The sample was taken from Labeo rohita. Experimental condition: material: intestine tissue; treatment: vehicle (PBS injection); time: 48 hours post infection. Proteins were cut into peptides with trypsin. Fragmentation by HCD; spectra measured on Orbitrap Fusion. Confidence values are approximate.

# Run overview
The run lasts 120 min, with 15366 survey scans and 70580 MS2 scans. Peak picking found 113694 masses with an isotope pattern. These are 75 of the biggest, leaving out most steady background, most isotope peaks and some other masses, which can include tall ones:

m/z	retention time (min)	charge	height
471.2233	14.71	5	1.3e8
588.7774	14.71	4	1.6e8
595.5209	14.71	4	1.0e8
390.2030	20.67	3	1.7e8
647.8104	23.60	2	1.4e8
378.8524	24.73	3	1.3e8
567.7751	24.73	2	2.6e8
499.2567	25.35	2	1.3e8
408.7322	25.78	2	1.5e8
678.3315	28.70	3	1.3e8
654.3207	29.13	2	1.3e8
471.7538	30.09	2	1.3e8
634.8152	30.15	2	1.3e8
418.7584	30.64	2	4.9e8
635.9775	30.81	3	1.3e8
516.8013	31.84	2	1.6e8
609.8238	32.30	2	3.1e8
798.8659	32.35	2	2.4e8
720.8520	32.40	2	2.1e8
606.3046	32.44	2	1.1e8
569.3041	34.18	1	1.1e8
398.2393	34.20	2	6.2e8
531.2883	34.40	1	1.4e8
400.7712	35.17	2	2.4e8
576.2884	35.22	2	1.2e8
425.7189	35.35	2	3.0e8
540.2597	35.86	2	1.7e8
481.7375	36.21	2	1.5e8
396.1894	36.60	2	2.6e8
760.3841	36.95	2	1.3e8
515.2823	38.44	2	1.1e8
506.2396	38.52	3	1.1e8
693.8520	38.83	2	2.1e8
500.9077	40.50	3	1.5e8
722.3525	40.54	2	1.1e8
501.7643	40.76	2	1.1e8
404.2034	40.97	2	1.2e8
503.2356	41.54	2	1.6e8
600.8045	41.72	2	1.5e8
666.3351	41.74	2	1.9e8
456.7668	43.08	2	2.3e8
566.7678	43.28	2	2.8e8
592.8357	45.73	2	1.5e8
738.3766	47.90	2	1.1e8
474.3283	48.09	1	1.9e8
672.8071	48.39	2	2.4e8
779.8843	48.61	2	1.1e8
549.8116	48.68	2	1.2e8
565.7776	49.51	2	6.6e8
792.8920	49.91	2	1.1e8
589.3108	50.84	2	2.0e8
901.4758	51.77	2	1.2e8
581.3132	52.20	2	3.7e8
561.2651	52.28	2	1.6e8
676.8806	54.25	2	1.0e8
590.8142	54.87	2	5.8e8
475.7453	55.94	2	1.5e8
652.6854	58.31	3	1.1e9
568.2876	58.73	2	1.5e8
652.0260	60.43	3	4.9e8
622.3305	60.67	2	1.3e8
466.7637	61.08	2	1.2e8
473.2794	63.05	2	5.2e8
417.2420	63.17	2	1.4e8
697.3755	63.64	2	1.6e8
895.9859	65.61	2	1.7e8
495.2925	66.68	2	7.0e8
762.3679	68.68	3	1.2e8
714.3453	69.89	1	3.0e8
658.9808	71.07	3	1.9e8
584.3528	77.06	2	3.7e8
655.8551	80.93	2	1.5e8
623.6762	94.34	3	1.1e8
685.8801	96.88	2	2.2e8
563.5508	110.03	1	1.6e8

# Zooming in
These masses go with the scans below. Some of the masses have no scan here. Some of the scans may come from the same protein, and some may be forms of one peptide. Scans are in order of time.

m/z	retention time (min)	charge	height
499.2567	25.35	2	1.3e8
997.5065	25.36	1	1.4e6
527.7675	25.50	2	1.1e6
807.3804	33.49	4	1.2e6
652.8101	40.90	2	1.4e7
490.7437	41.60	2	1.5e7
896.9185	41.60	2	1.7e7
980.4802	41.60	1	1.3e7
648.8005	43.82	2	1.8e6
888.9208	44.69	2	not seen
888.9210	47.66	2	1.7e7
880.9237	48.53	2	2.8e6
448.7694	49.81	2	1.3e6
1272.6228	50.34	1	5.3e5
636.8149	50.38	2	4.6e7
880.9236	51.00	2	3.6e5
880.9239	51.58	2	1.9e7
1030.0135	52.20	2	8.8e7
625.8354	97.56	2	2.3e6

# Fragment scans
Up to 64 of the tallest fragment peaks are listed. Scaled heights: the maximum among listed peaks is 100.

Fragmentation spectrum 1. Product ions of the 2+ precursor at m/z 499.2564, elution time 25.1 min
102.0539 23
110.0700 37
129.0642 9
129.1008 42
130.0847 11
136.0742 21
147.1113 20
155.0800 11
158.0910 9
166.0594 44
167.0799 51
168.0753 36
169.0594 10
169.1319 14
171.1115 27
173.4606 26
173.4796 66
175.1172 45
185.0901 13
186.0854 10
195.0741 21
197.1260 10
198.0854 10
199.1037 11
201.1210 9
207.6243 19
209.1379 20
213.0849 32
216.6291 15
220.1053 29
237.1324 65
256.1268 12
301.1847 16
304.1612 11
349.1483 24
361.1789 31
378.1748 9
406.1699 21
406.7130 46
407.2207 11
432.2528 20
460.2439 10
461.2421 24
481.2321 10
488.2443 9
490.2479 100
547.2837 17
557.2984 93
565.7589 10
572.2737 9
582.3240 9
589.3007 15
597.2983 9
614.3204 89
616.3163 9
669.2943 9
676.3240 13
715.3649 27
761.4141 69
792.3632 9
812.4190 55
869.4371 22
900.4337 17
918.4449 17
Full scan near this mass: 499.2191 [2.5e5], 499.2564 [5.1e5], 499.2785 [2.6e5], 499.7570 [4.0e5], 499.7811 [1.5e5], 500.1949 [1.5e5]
Interpretation: QGPTGPVGER (confident)
Explained peaks: 102.0539 [imm(E)], 158.0910 [a(2)], 168.0753 [b(2)-H2O], 169.0594 [b(2)-NH3], 175.1172 [y(1)], 186.0854 [b(2)], 256.1268 [internal GPT], 304.1612 [y(2)], 361.1789 [y(3)], 406.7130 [y(8) 2+], 460.2439 [y(4)], 490.2479 [parent-H2O 2+], 557.2984 [y(5)], 597.2983 [y(6)-NH3], 614.3204 [y(6)], 715.3649 [y(7)], 812.4190 [y(8)], 869.4371 [y(9)]

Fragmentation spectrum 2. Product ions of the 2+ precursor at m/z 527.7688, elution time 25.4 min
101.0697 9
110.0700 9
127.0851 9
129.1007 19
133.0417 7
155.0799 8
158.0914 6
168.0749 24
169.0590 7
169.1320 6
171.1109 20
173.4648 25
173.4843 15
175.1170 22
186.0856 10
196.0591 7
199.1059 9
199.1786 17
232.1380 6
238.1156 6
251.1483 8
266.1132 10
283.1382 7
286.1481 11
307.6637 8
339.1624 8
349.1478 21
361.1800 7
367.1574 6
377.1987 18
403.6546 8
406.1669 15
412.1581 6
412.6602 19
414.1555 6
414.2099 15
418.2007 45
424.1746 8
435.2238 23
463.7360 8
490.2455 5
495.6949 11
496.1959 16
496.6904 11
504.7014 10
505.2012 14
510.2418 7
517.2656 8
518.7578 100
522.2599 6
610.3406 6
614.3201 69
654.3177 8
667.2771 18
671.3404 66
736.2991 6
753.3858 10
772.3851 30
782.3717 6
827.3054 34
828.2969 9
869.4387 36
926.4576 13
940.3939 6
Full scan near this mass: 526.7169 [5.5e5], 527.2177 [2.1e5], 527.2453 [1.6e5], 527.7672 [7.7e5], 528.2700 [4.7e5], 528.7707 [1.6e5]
Compared with scan 1, the neutral mass is about 57.02 Da heavier. Recurring here: that scan's b(2) and y(1). Moved by the same mass: that scan's y(2) to 361.1800, y(3) to 418.2007, y(4) to 517.2656, y(5) to 614.3201, y(6) to 671.3404.
Interpretation: QGPTGPVGE[Carbamidomethyl]R (likely)
Explained peaks: 101.0697 [a(1)], 127.0851 [internal GP-CO], 155.0799 [internal GP], 158.0914 [a(2)], 168.0749 [b(2)-H2O], 169.0590 [b(2)-NH3], 171.1109 [internal PT-CO], 175.1170 [y(1)], 186.0856 [b(2)], 199.1059 [internal PT], 266.1132 [b(3)-NH3], 283.1382 [b(3)], 307.6637 [y(5) 2+], 361.1800 [y(2)], 367.1574 [b(4)-NH3], 418.2007 [y(3)], 424.1746 [b(5)-NH3], 435.2238 [y(8) 2+], 463.7360 [y(9) 2+], 517.2656 [y(4)], 518.7578 [parent-H2O 2+], 614.3201 [y(5)], 654.3177 [y(6)-NH3], 671.3404 [y(6)], 772.3851 [y(7)], 869.4387 [y(8)], 926.4576 [y(9)]

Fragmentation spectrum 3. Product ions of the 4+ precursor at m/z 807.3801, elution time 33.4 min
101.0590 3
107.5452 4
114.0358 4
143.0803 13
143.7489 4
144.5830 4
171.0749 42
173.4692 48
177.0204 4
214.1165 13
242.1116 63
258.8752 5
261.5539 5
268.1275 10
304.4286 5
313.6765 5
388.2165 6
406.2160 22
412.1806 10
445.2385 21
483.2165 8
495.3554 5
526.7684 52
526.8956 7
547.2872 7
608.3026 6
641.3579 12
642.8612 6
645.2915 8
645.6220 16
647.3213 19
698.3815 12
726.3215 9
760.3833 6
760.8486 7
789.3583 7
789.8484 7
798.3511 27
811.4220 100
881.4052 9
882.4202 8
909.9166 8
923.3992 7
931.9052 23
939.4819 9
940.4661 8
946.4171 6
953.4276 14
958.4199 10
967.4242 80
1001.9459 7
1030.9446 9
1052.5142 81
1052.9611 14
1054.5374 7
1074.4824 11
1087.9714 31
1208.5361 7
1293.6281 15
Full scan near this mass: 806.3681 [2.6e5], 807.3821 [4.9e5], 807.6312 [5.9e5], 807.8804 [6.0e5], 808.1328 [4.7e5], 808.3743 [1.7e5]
Interpretation: DGP[Oxidation]PGPKGDRGETGNSGPP[Oxidation]GAP[Oxidation]GAP[Oxidation]GAP[Oxidation]GPVGPSGK (unlikely) / DGPP[Oxidation]GPKGDRGETGNSGP[Oxidation]PGAP[Oxidation]GAP[Oxidation]GAP[Oxidation]GPVGPSGK (unlikely)
Explained peaks, assuming the first: 143.0803 [internal GP[Oxidation]-CO], 171.0749 [internal GP[Oxidation]], 214.1165 [y(5)-H2O 2+], 242.1116 [internal SGP], 268.1275 [internal GP[Oxidation]P], 388.2165 [y(4)], 406.2160 [y(9) 2+], 412.1806 [internal P[Oxidation]GAP[Oxidation]G], 445.2385 [y(5)], 483.2165 [internal P[Oxidation]GAP[Oxidation]GA], 526.7684 [y(12) 2+], 641.3579 [y(7)], 645.2915 [b(21) 3+], 645.6220 [b(21) 3+ iso1], 647.3213 [y(15) 2+], 698.3815 [y(8)], 726.3215 [b(15) 2+], 789.3583 [b(17)-H2O 2+], 789.8484 [b(17)-NH3 2+], 798.3511 [b(17) 2+], 811.4220 [y(9)], 923.3992 [b(20)-NH3 2+], 931.9052 [b(20) 2+], 939.4819 [y(11)], 958.4199 [b(21)-H2O 2+], 967.4242 [b(21) 2+], 1052.5142 [y(12)], 1087.9714 [b(24) 2+], 1208.5361 [b(27) 2+], 1293.6281 [y(15)]

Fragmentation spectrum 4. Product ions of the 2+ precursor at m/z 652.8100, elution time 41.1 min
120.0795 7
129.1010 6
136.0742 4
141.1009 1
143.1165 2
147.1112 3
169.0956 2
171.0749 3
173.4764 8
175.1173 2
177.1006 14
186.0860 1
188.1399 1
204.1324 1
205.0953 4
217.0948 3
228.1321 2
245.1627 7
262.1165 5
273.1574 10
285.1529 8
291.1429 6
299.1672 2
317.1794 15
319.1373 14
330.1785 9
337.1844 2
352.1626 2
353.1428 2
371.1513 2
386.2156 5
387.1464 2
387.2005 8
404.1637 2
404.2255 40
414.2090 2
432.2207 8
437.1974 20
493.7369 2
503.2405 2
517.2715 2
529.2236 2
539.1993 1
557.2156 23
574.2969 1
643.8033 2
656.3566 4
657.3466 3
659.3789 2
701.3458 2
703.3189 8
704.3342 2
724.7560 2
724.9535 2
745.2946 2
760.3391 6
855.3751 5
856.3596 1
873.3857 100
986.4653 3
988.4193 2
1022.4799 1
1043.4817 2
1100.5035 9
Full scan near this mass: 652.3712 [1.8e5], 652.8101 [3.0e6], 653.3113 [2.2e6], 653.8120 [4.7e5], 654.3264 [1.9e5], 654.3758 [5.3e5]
Interpretation: GFGGLP[Oxidation]GP[Oxidation]SGEP[Oxidation]GK (likely)
Explained peaks: 120.0795 [imm(F)], 129.1010 [y(1)-H2O], 147.1112 [y(1)], 171.0749 [internal P[Oxidation]G], 177.1006 [a(2)], 204.1324 [y(2)], 205.0953 [b(2)], 228.1321 [internal GGL], 262.1165 [b(3)], 291.1429 [a(4)], 299.1672 [y(3)-H2O], 317.1794 [y(3)], 319.1373 [b(4)], 352.1626 [y(7) 2+], 371.1513 [internal P[Oxidation]GP[Oxidation]S], 387.1464 [internal P[Oxidation]SGE], 404.2255 [a(5)], 414.2090 [b(5)-H2O], 432.2207 [b(5)], 437.1974 [y(9) 2+], 493.7369 [y(10) 2+], 503.2405 [y(5)], 557.2156 [internal P[Oxidation]GP[Oxidation]SGE], 643.8033 [parent-H2O 2+], 703.3189 [y(7)], 760.3391 [y(8)], 855.3751 [y(9)-H2O], 856.3596 [y(9)-NH3], 873.3857 [y(9)], 986.4653 [y(10)], 988.4193 [b(11)], 1043.4817 [y(11)], 1100.5035 [y(12)]

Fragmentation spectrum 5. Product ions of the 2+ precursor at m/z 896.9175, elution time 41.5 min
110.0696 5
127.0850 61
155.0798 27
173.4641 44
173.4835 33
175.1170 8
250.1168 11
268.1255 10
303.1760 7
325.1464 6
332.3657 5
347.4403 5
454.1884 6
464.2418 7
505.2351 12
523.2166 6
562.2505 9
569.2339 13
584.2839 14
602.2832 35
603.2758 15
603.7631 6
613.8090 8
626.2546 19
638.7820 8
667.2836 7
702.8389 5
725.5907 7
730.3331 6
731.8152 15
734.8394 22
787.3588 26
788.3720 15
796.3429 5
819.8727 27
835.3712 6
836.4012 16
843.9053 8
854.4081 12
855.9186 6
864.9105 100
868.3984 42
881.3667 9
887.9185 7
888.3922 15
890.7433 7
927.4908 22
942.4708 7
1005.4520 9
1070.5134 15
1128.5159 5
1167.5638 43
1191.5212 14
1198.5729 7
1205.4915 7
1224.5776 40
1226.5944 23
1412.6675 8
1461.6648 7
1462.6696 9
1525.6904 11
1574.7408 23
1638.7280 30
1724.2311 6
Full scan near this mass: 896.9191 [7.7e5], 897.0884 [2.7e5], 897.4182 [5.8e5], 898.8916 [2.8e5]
Interpretation: GPP[Oxidation]GPM[Oxidation]GPP[Oxidation]GLGGAP[Oxidation]GEAGR (possible) / GPP[Oxidation]GP[Oxidation]MGPP[Oxidation]GLGGAP[Oxidation]GEAGR (unlikely)
Explained peaks, assuming the first: 127.0850 [a(2)], 155.0798 [b(2)], 175.1170 [y(1)], 250.1168 [b(3)-H2O], 268.1255 [b(3)], 303.1760 [y(3)], 325.1464 [b(4)], 505.2351 [b(6)-CH4SO], 569.2339 [b(6)], 584.2839 [y(13) 2+], 602.2832 [y(6)], 626.2546 [b(7)], 702.8389 [y(16)-CH4SO 2+], 730.3331 [y(8)], 734.8394 [y(16) 2+], 787.3588 [y(9)], 819.8727 [y(18) 2+], 836.4012 [y(19)-CH4SO 2+], 864.9105 [parent-CH4SO 2+], 868.3984 [y(19) 2+], 888.3922 [parent-NH3 2+], 1070.5134 [y(12)], 1167.5638 [y(13)], 1224.5776 [y(14)], 1525.6904 [y(17)], 1574.7408 [y(18)-CH4SO], 1638.7280 [y(18)]

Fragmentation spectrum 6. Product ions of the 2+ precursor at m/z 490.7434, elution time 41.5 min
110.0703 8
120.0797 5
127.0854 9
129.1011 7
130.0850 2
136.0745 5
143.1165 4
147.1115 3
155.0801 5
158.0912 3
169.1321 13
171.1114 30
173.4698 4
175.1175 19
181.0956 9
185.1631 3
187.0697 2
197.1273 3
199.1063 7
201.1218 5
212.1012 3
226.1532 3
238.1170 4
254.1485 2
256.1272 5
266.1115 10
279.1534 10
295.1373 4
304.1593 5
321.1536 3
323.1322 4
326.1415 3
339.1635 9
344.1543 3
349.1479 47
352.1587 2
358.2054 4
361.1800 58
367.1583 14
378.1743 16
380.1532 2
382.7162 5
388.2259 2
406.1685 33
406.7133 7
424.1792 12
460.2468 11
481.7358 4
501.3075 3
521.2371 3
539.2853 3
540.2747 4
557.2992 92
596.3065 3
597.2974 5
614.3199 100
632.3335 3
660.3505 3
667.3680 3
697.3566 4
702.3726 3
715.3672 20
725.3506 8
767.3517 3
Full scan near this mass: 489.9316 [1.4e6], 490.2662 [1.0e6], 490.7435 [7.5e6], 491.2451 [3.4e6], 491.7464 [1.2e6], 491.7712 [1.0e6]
Relative to scan 1, this peptide measures about 17.03 Da lighter. The peaks in common include scan 1's y(1), y(2), y(3), y(4), y(5), y(6), y(7) and y(8) 2+.
Interpretation: [Gln->pyro-Glu]-QGPTGPVGER (confident)
Explained peaks: 127.0854 [internal GP-CO], 155.0801 [internal GP], 158.0912 [y(1)-NH3], 169.1321 [internal PV-CO], 171.1114 [internal PT-CO], 175.1175 [y(1)], 181.0956 [internal PT-H2O], 187.0697 [internal GE], 197.1273 [internal PV], 199.1063 [internal PT], 238.1170 [a(3)], 254.1485 [internal GPV], 256.1272 [internal GPT], 266.1115 [b(3)], 279.1534 [y(5) 2+], 304.1593 [y(2)], 339.1635 [a(4)], 344.1543 [y(3)-NH3], 349.1479 [b(4)-H2O], 361.1800 [y(3)], 367.1583 [b(4)], 406.1685 [b(5)-H2O], 406.7133 [y(8) 2+], 424.1792 [b(5)], 460.2468 [y(4)], 481.7358 [parent-H2O 2+], 539.2853 [y(5)-H2O], 540.2747 [y(5)-NH3], 557.2992 [y(5)], 596.3065 [y(6)-H2O], 597.2974 [y(6)-NH3], 614.3199 [y(6)], 697.3566 [y(7)-H2O], 715.3672 [y(7)]

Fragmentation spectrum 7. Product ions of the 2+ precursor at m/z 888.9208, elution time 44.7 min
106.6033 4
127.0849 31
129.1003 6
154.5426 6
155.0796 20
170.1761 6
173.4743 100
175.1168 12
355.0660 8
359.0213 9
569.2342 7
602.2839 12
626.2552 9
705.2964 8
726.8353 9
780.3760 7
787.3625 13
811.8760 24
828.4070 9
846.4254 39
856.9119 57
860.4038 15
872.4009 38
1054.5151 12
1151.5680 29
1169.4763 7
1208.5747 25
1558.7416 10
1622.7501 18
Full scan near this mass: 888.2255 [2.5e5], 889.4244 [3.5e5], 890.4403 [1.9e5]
Interpretation: GPP[Oxidation]GPM[Oxidation]GPPGLGGAP[Oxidation]GEAGR (unlikely) / GPP[Oxidation]GP[Oxidation]MGPPGLGGAP[Oxidation]GEAGR (unlikely)
Explained peaks, assuming the first: 127.0849 [a(2)], 155.0796 [b(2)], 175.1168 [y(1)], 569.2342 [b(6)], 602.2839 [y(6)], 626.2552 [b(7)], 705.2964 [b(8)-H2O], 726.8353 [y(16) 2+], 787.3625 [y(9)], 811.8760 [y(18) 2+], 828.4070 [y(19)-CH4SO 2+], 856.9119 [parent-CH4SO 2+], 860.4038 [y(19) 2+], 1054.5151 [y(12)], 1151.5680 [y(13)], 1558.7416 [y(18)-CH4SO], 1622.7501 [y(18)]

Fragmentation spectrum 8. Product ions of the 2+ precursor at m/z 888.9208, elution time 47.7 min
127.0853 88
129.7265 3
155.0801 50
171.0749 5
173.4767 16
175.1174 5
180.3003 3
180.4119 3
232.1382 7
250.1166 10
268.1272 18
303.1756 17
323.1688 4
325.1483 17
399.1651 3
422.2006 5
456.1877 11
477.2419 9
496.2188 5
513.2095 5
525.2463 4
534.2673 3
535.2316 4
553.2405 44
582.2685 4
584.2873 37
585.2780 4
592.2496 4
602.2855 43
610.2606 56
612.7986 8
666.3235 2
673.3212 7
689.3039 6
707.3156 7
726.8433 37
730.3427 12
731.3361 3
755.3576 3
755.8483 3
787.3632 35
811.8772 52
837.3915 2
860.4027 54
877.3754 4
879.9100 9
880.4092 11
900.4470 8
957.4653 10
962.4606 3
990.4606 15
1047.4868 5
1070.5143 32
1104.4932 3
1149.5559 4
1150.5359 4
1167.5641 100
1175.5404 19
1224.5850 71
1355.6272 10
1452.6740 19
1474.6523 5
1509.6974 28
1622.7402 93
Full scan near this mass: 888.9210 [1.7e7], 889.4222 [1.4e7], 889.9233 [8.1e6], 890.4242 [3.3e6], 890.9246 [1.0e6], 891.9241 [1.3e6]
Interpretation: GPP[Oxidation]GPMGPP[Oxidation]GLGGAP[Oxidation]GEAGR (likely)
Explained peaks: 127.0853 [a(2)], 155.0801 [b(2)], 171.0749 [internal P[Oxidation]G], 175.1174 [y(1)], 232.1382 [y(2)], 250.1166 [b(3)-H2O], 268.1272 [b(3)], 303.1756 [y(3)], 325.1483 [b(4)], 399.1651 [internal P[Oxidation]GPM], 422.2006 [b(5)], 456.1877 [internal P[Oxidation]GPMG], 496.2188 [internal PP[Oxidation]GPM], 525.2463 [a(6)], 535.2316 [b(6)-H2O], 553.2405 [b(6)], 582.2685 [a(7)], 584.2873 [y(13) 2+], 592.2496 [b(7)-H2O], 602.2855 [y(6)], 610.2606 [b(7)], 612.7986 [y(14) 2+], 673.3212 [y(7)], 689.3039 [b(8)-H2O], 707.3156 [b(8)], 726.8433 [y(16) 2+], 730.3427 [y(8)], 755.3576 [y(17) 2+], 787.3632 [y(9)], 811.8772 [y(18) 2+], 860.4027 [y(19) 2+], 877.3754 [b(10)], 879.9100 [parent-H2O 2+], 880.4092 [parent-H2O 2+ iso1], 900.4470 [y(10)], 957.4653 [y(11)], 990.4606 [b(11)], 1047.4868 [b(12)], 1070.5143 [y(12)], 1149.5559 [y(13)-H2O], 1150.5359 [y(13)-NH3], 1167.5641 [y(13)], 1175.5404 [b(14)], 1224.5850 [y(14)], 1355.6272 [y(15)], 1452.6740 [y(16)], 1474.6523 [b(17)], 1509.6974 [y(17)], 1622.7402 [y(18)]

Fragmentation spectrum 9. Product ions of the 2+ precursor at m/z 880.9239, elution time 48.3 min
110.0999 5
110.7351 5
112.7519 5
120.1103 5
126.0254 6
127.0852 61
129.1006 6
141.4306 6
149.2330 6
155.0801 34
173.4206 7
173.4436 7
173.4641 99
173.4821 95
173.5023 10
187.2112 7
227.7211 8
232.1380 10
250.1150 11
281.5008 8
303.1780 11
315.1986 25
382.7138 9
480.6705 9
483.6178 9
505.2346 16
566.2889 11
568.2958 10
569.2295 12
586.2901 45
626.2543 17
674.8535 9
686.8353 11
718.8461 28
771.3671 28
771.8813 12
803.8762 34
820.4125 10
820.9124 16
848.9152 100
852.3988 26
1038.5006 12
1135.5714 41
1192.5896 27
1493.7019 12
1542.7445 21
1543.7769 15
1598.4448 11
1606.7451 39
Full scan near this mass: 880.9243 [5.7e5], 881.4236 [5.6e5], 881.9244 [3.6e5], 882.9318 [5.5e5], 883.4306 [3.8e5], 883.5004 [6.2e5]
Interpretation: GPP[Oxidation]GPM[Oxidation]GPPGLGGAPGEAGR (possible) / GPP[Oxidation]GP[Oxidation]MGPPGLGGAPGEAGR (unlikely)
Explained peaks, assuming the first: 127.0852 [a(2)], 155.0801 [b(2)], 232.1380 [y(2)], 250.1150 [b(3)-H2O], 303.1780 [y(3)], 505.2346 [b(6)-CH4SO], 568.2958 [y(13) 2+], 569.2295 [b(6)], 586.2901 [y(6)], 626.2543 [b(7)], 718.8461 [y(16) 2+], 771.3671 [y(9)], 771.8813 [y(18)-CH4SO 2+], 803.8762 [y(18) 2+], 848.9152 [parent-CH4SO 2+], 852.3988 [y(19) 2+], 1135.5714 [y(13)], 1192.5896 [y(14)], 1493.7019 [y(17)], 1542.7445 [y(18)-CH4SO], 1606.7451 [y(18)]

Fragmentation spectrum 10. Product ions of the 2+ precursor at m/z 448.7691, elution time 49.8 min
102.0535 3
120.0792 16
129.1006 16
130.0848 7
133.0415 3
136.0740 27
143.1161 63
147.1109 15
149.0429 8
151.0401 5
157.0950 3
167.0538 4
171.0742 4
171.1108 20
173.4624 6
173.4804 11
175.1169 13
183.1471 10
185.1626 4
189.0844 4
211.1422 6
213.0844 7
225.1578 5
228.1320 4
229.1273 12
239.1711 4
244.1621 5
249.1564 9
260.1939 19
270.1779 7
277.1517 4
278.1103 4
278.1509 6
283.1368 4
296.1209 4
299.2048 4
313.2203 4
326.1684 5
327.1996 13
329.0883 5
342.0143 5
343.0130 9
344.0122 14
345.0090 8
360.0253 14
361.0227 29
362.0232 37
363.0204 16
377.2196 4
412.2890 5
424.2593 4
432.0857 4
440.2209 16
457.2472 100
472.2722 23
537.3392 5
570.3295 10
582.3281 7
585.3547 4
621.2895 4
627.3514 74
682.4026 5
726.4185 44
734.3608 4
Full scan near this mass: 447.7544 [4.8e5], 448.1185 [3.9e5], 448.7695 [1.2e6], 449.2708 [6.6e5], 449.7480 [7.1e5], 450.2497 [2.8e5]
Interpretation: GIVGLPGQR (confident)
Explained peaks: 129.1006 [internal VG-CO], 143.1161 [a(2)], 157.0950 [internal VG], 171.1108 [b(2)], 175.1169 [y(1)], 183.1471 [internal LP-CO], 211.1422 [internal LP], 229.1273 [y(4) 2+], 270.1779 [b(3)], 283.1368 [internal PGQ], 299.2048 [a(4)], 327.1996 [b(4)], 440.2209 [y(4)-NH3], 457.2472 [y(4)], 537.3392 [b(6)], 570.3295 [y(5)], 627.3514 [y(6)], 726.4185 [y(7)]

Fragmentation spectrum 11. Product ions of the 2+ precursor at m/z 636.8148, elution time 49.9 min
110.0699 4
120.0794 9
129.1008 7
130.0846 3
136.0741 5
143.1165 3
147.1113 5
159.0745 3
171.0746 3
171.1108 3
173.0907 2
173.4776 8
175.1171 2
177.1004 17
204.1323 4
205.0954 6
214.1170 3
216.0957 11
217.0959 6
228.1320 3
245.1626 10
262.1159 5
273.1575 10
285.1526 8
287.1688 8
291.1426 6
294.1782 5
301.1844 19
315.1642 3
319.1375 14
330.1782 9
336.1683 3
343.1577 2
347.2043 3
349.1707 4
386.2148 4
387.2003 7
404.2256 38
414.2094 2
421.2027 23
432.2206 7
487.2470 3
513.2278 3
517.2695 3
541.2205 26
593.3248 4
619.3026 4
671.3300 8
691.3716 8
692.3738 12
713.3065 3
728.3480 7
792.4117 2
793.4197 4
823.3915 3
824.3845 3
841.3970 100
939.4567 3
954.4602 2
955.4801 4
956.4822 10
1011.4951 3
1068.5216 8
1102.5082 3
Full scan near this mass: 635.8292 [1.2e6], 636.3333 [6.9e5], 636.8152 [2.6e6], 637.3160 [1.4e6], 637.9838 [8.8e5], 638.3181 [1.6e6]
Interpretation: GFGGLP[Oxidation]GPSGEPGK (probable)
Explained peaks: 120.0794 [imm(F)], 129.1008 [y(1)-H2O], 130.0846 [y(1)-NH3], 143.1165 [internal GL-CO], 147.1113 [y(1)], 171.0746 [internal P[Oxidation]G], 171.1108 [internal GL], 177.1004 [a(2)], 204.1323 [y(2)], 205.0954 [b(2)], 228.1320 [internal GGL], 262.1159 [b(3)], 291.1426 [a(4)], 301.1844 [y(3)], 319.1375 [b(4)], 336.1683 [y(7) 2+], 404.2256 [a(5)], 414.2094 [b(5)-H2O], 421.2027 [y(9) 2+], 432.2206 [b(5)], 487.2470 [y(5)], 541.2205 [internal P[Oxidation]GPSGE], 671.3300 [y(7)], 728.3480 [y(8)], 823.3915 [y(9)-H2O], 841.3970 [y(9)], 1011.4951 [y(11)], 1068.5216 [y(12)]

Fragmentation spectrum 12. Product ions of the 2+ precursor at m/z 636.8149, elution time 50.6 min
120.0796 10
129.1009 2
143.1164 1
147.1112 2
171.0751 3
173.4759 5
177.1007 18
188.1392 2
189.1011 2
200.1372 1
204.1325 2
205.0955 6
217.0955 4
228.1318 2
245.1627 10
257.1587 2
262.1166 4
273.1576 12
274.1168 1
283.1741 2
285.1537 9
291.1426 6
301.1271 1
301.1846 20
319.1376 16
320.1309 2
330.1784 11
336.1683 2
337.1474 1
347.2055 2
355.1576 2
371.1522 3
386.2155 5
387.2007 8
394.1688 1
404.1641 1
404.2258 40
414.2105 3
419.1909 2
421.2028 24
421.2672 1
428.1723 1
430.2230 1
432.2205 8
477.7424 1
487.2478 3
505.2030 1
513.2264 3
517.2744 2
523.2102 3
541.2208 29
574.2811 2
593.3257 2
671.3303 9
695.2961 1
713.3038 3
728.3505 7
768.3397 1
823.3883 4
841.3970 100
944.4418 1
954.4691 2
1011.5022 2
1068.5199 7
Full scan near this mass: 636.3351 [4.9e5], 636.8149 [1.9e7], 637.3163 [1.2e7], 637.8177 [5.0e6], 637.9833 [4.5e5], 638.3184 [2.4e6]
The same precursor as scan 11. Recurring here: scan 11's y(5), y(7), y(7) 2+, y(8), y(9), y(9) 2+, y(11) and y(12).
Interpretation: GFGGLP[Oxidation]GPSGEPGK (probable)
Explained peaks: 120.0796 [imm(F)], 129.1009 [y(1)-H2O], 147.1112 [y(1)], 171.0751 [internal P[Oxidation]G], 177.1007 [a(2)], 204.1325 [y(2)], 205.0955 [b(2)], 228.1318 [internal GGL], 262.1166 [b(3)], 283.1741 [y(3)-H2O], 291.1426 [a(4)], 301.1271 [b(4)-H2O], 301.1846 [y(3)], 319.1376 [b(4)], 336.1683 [y(7) 2+], 355.1576 [internal P[Oxidation]GPS], 371.1522 [internal PSGE], 404.2258 [a(5)], 414.2105 [b(5)-H2O], 421.2028 [y(9) 2+], 430.2230 [y(4)], 432.2205 [b(5)], 477.7424 [y(10) 2+], 487.2478 [y(5)], 541.2208 [internal P[Oxidation]GPSGE], 574.2811 [y(6)], 671.3303 [y(7)], 728.3505 [y(8)], 823.3883 [y(9)-H2O], 841.3970 [y(9)], 1011.5022 [y(11)], 1068.5199 [y(12)]

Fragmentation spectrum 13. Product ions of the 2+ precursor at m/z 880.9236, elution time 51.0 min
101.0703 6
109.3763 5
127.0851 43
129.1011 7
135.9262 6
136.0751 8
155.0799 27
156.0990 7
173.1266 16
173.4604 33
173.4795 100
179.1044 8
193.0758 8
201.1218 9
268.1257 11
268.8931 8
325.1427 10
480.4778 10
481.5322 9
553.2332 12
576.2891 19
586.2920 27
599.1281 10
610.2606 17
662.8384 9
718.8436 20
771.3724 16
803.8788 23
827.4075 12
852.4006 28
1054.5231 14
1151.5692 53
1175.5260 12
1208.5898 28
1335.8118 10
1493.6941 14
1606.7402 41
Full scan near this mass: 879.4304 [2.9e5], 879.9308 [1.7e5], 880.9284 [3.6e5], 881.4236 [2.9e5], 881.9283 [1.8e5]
Interpretation: GPP[Oxidation]GPMGPP[Oxidation]GLGGAPGEAGR (possible)
Explained peaks: 127.0851 [a(2)], 155.0799 [b(2)], 268.1257 [b(3)], 325.1427 [b(4)], 553.2332 [b(6)], 576.2891 [y(13) 2+], 586.2920 [y(6)], 610.2606 [b(7)], 718.8436 [y(16) 2+], 771.3724 [y(9)], 803.8788 [y(18) 2+], 852.4006 [y(19) 2+], 1054.5231 [y(12)], 1151.5692 [y(13)], 1175.5260 [b(14)], 1208.5898 [y(14)], 1493.6941 [y(17)], 1606.7402 [y(18)]

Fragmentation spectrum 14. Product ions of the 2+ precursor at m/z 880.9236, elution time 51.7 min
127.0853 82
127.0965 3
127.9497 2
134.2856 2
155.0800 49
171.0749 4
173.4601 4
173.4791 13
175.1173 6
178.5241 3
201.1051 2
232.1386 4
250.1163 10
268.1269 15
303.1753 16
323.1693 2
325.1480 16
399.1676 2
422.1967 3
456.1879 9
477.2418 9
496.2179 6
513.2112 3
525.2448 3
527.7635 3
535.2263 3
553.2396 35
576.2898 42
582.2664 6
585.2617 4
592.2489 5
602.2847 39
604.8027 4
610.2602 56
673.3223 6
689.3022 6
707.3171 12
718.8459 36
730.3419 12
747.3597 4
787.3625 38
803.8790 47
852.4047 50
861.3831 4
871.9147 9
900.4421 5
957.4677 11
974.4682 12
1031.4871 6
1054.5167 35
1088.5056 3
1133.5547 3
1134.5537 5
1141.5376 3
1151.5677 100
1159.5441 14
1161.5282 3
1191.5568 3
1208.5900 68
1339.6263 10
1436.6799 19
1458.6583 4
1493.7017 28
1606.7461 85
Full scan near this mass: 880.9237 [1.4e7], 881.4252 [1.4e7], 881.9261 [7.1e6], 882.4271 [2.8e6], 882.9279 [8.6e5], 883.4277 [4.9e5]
Interpretation: GPP[Oxidation]GPMGPPGLGGAP[Oxidation]GEAGR (likely)
Explained peaks: 127.0853 [a(2)], 155.0800 [b(2)], 171.0749 [internal P[Oxidation]G], 175.1173 [y(1)], 232.1386 [y(2)], 250.1163 [b(3)-H2O], 268.1269 [b(3)], 303.1753 [y(3)], 325.1480 [b(4)], 399.1676 [internal P[Oxidation]GPM], 422.1967 [b(5)], 456.1879 [internal P[Oxidation]GPMG], 496.2179 [internal PP[Oxidation]GPM], 525.2448 [a(6)], 527.7635 [y(12) 2+], 535.2263 [b(6)-H2O], 553.2396 [b(6)], 576.2898 [y(13) 2+], 582.2664 [a(7)], 585.2617 [y(6)-NH3], 592.2489 [b(7)-H2O], 602.2847 [y(6)], 604.8027 [y(14) 2+], 610.2602 [b(7)], 673.3223 [y(7)], 689.3022 [b(8)-H2O], 707.3171 [b(8)], 718.8459 [y(16) 2+], 730.3419 [y(8)], 747.3597 [y(17) 2+], 787.3625 [y(9)], 803.8790 [y(18) 2+], 852.4047 [y(19) 2+], 861.3831 [b(10)], 871.9147 [parent-H2O 2+], 900.4421 [y(10)], 957.4677 [y(11)], 974.4682 [b(11)], 1031.4871 [b(12)], 1054.5167 [y(12)], 1088.5056 [b(13)], 1133.5547 [y(13)-H2O], 1134.5537 [y(13)-NH3], 1141.5376 [b(14)-H2O], 1151.5677 [y(13)], 1159.5441 [b(14)], 1191.5568 [y(14)-NH3], 1208.5900 [y(14)], 1339.6263 [y(15)], 1436.6799 [y(16)], 1458.6583 [b(17)], 1493.7017 [y(17)], 1606.7461 [y(18)]

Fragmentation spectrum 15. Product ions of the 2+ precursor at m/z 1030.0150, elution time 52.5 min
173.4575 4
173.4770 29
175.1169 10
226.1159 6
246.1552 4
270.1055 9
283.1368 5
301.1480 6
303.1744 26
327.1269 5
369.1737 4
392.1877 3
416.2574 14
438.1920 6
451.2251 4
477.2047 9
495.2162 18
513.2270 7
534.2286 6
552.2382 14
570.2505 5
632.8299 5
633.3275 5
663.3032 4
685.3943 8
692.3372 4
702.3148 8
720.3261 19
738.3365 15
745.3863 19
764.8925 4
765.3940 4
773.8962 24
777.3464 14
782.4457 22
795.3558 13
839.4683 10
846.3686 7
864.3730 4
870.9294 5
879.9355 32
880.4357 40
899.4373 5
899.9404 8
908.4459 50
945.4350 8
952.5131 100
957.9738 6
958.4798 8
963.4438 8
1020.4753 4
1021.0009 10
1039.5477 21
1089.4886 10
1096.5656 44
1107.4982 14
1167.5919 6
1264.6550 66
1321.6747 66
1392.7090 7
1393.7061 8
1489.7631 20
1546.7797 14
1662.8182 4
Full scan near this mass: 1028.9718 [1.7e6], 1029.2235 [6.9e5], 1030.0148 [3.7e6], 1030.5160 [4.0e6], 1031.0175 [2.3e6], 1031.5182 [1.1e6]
Interpretation: GSVGPDGPAGPAGSP[Oxidation]GPP[Oxidation]GVIGAR (likely)
Explained peaks: 175.1169 [y(1)], 226.1159 [b(3)-H2O], 246.1552 [y(2)], 270.1055 [internal GPD], 283.1368 [b(4)-H2O], 301.1480 [b(4)], 303.1744 [y(3)], 327.1269 [internal GPDG], 369.1737 [internal VGPD], 416.2574 [y(4)], 438.1920 [internal PDGPA], 451.2251 [internal PAGPAG], 495.2162 [b(6)-H2O], 513.2270 [b(6)], 552.2382 [b(7)-H2O], 570.2505 [b(7)], 632.8299 [y(14) 2+], 633.3275 [y(14) 2+ iso1], 685.3943 [y(7)], 720.3261 [b(9)-H2O], 738.3365 [b(9)], 745.3863 [y(17) 2+], 764.8925 [y(18)-H2O 2+], 765.3940 [y(18)-H2O 2+ iso1], 773.8962 [y(18) 2+], 777.3464 [b(10)-H2O], 782.4457 [y(8)], 795.3558 [b(10)], 839.4683 [y(9)], 870.9294 [y(20)-H2O 2+], 879.9355 [y(20) 2+], 880.4357 [y(20) 2+ iso1], 899.4373 [y(21)-H2O 2+], 899.9404 [y(21)-NH3 2+], 908.4459 [y(21) 2+], 945.4350 [b(12)-H2O], 952.5131 [y(10)], 957.9738 [y(22) 2+], 958.4798 [y(22) 2+ iso1], 963.4438 [b(12)], 1020.4753 [b(13)], 1021.0009 [parent-H2O 2+], 1039.5477 [y(11)], 1089.4886 [b(14)-H2O], 1096.5656 [y(12)], 1107.4982 [b(14)], 1167.5919 [y(13)], 1264.6550 [y(14)], 1321.6747 [y(15)], 1392.7090 [y(16)], 1393.7061 [y(16) iso1], 1489.7631 [y(17)], 1546.7797 [y(18)]

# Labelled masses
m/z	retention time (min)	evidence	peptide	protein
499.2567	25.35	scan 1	QGPTGPVGER	Collagen alpha-1(I) chain (A0ABQ8M7K3)
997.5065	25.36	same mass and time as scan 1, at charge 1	QGPTGPVGER	Collagen alpha-1(I) chain (A0ABQ8M7K3)
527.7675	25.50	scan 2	QGPTGPVGE[Carbamidomethyl]R (uncertain)	Collagen alpha-1(I) chain (A0ABQ8M7K3), if the peptide is right
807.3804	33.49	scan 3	DGP[Oxidation]PGPKGDRGETGNSGPP[Oxidation]GAP[Oxidation]GAP[Oxidation]GAP[Oxidation]GPVGPSGK (only a guess)	Collagen alpha-1(I) chain (A0ABQ8M7K3), if the peptide is right
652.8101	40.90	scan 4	GFGGLP[Oxidation]GP[Oxidation]SGEP[Oxidation]GK (uncertain)	Collagen alpha-1(I) chain (A0ABQ8M7K3), if the peptide is right
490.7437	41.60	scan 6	[Gln->pyro-Glu]-QGPTGPVGER	Collagen alpha-1(I) chain (A0ABQ8M7K3)
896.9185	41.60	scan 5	GPP[Oxidation]GPM[Oxidation]GPP[Oxidation]GLGGAP[Oxidation]GEAGR (uncertain)	Collagen alpha-1(I) chain (A0ABQ8M7K3), if the peptide is right
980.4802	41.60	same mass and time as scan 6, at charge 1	[Gln->pyro-Glu]-QGPTGPVGER	Collagen alpha-1(I) chain (A0ABQ8M7K3)
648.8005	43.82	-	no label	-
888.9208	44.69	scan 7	GPP[Oxidation]GPM[Oxidation]GPPGLGGAP[Oxidation]GEAGR (only a guess)	Collagen alpha-1(I) chain (A0ABQ8M7K3), if the peptide is right
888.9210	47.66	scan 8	GPP[Oxidation]GPMGPP[Oxidation]GLGGAP[Oxidation]GEAGR (uncertain)	Collagen alpha-1(I) chain (A0ABQ8M7K3), if the peptide is right
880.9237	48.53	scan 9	GPP[Oxidation]GPM[Oxidation]GPPGLGGAPGEAGR (uncertain)	Collagen alpha-1(I) chain (A0ABQ8M7K3), if the peptide is right
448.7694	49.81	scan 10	GIVGLPGQR	Collagen alpha-1(I) chain (A0ABQ8M7K3)
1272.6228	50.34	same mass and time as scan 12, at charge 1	GFGGLP[Oxidation]GPSGEPGK	Collagen alpha-1(I) chain (A0ABQ8M7K3)
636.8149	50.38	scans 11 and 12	GFGGLP[Oxidation]GPSGEPGK	Collagen alpha-1(I) chain (A0ABQ8M7K3)
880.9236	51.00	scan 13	GPP[Oxidation]GPMGPP[Oxidation]GLGGAPGEAGR (only a guess)	Collagen alpha-1(I) chain (A0ABQ8M7K3), if the peptide is right
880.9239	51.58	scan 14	GPP[Oxidation]GPMGPPGLGGAP[Oxidation]GEAGR (uncertain)	Collagen alpha-1(I) chain (A0ABQ8M7K3), if the peptide is right
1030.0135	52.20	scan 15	GSVGPDGPAGPAGSP[Oxidation]GPP[Oxidation]GVIGAR (uncertain)	Collagen alpha-1(I) chain (A0ABQ8M7K3), if the peptide is right
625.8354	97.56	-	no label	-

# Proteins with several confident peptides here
- Scans 1, 6, 10, 11 and 12: 3 peptides of Collagen alpha-1(I) chain (H4Q32_017025, A0ABQ8M7K3). These scans cover residues 940-948 and 952-975 of its 1468 residues. Scans 2, 3, 4, 5, 7, 8, 9, 13, 14 and 15 may belong here too.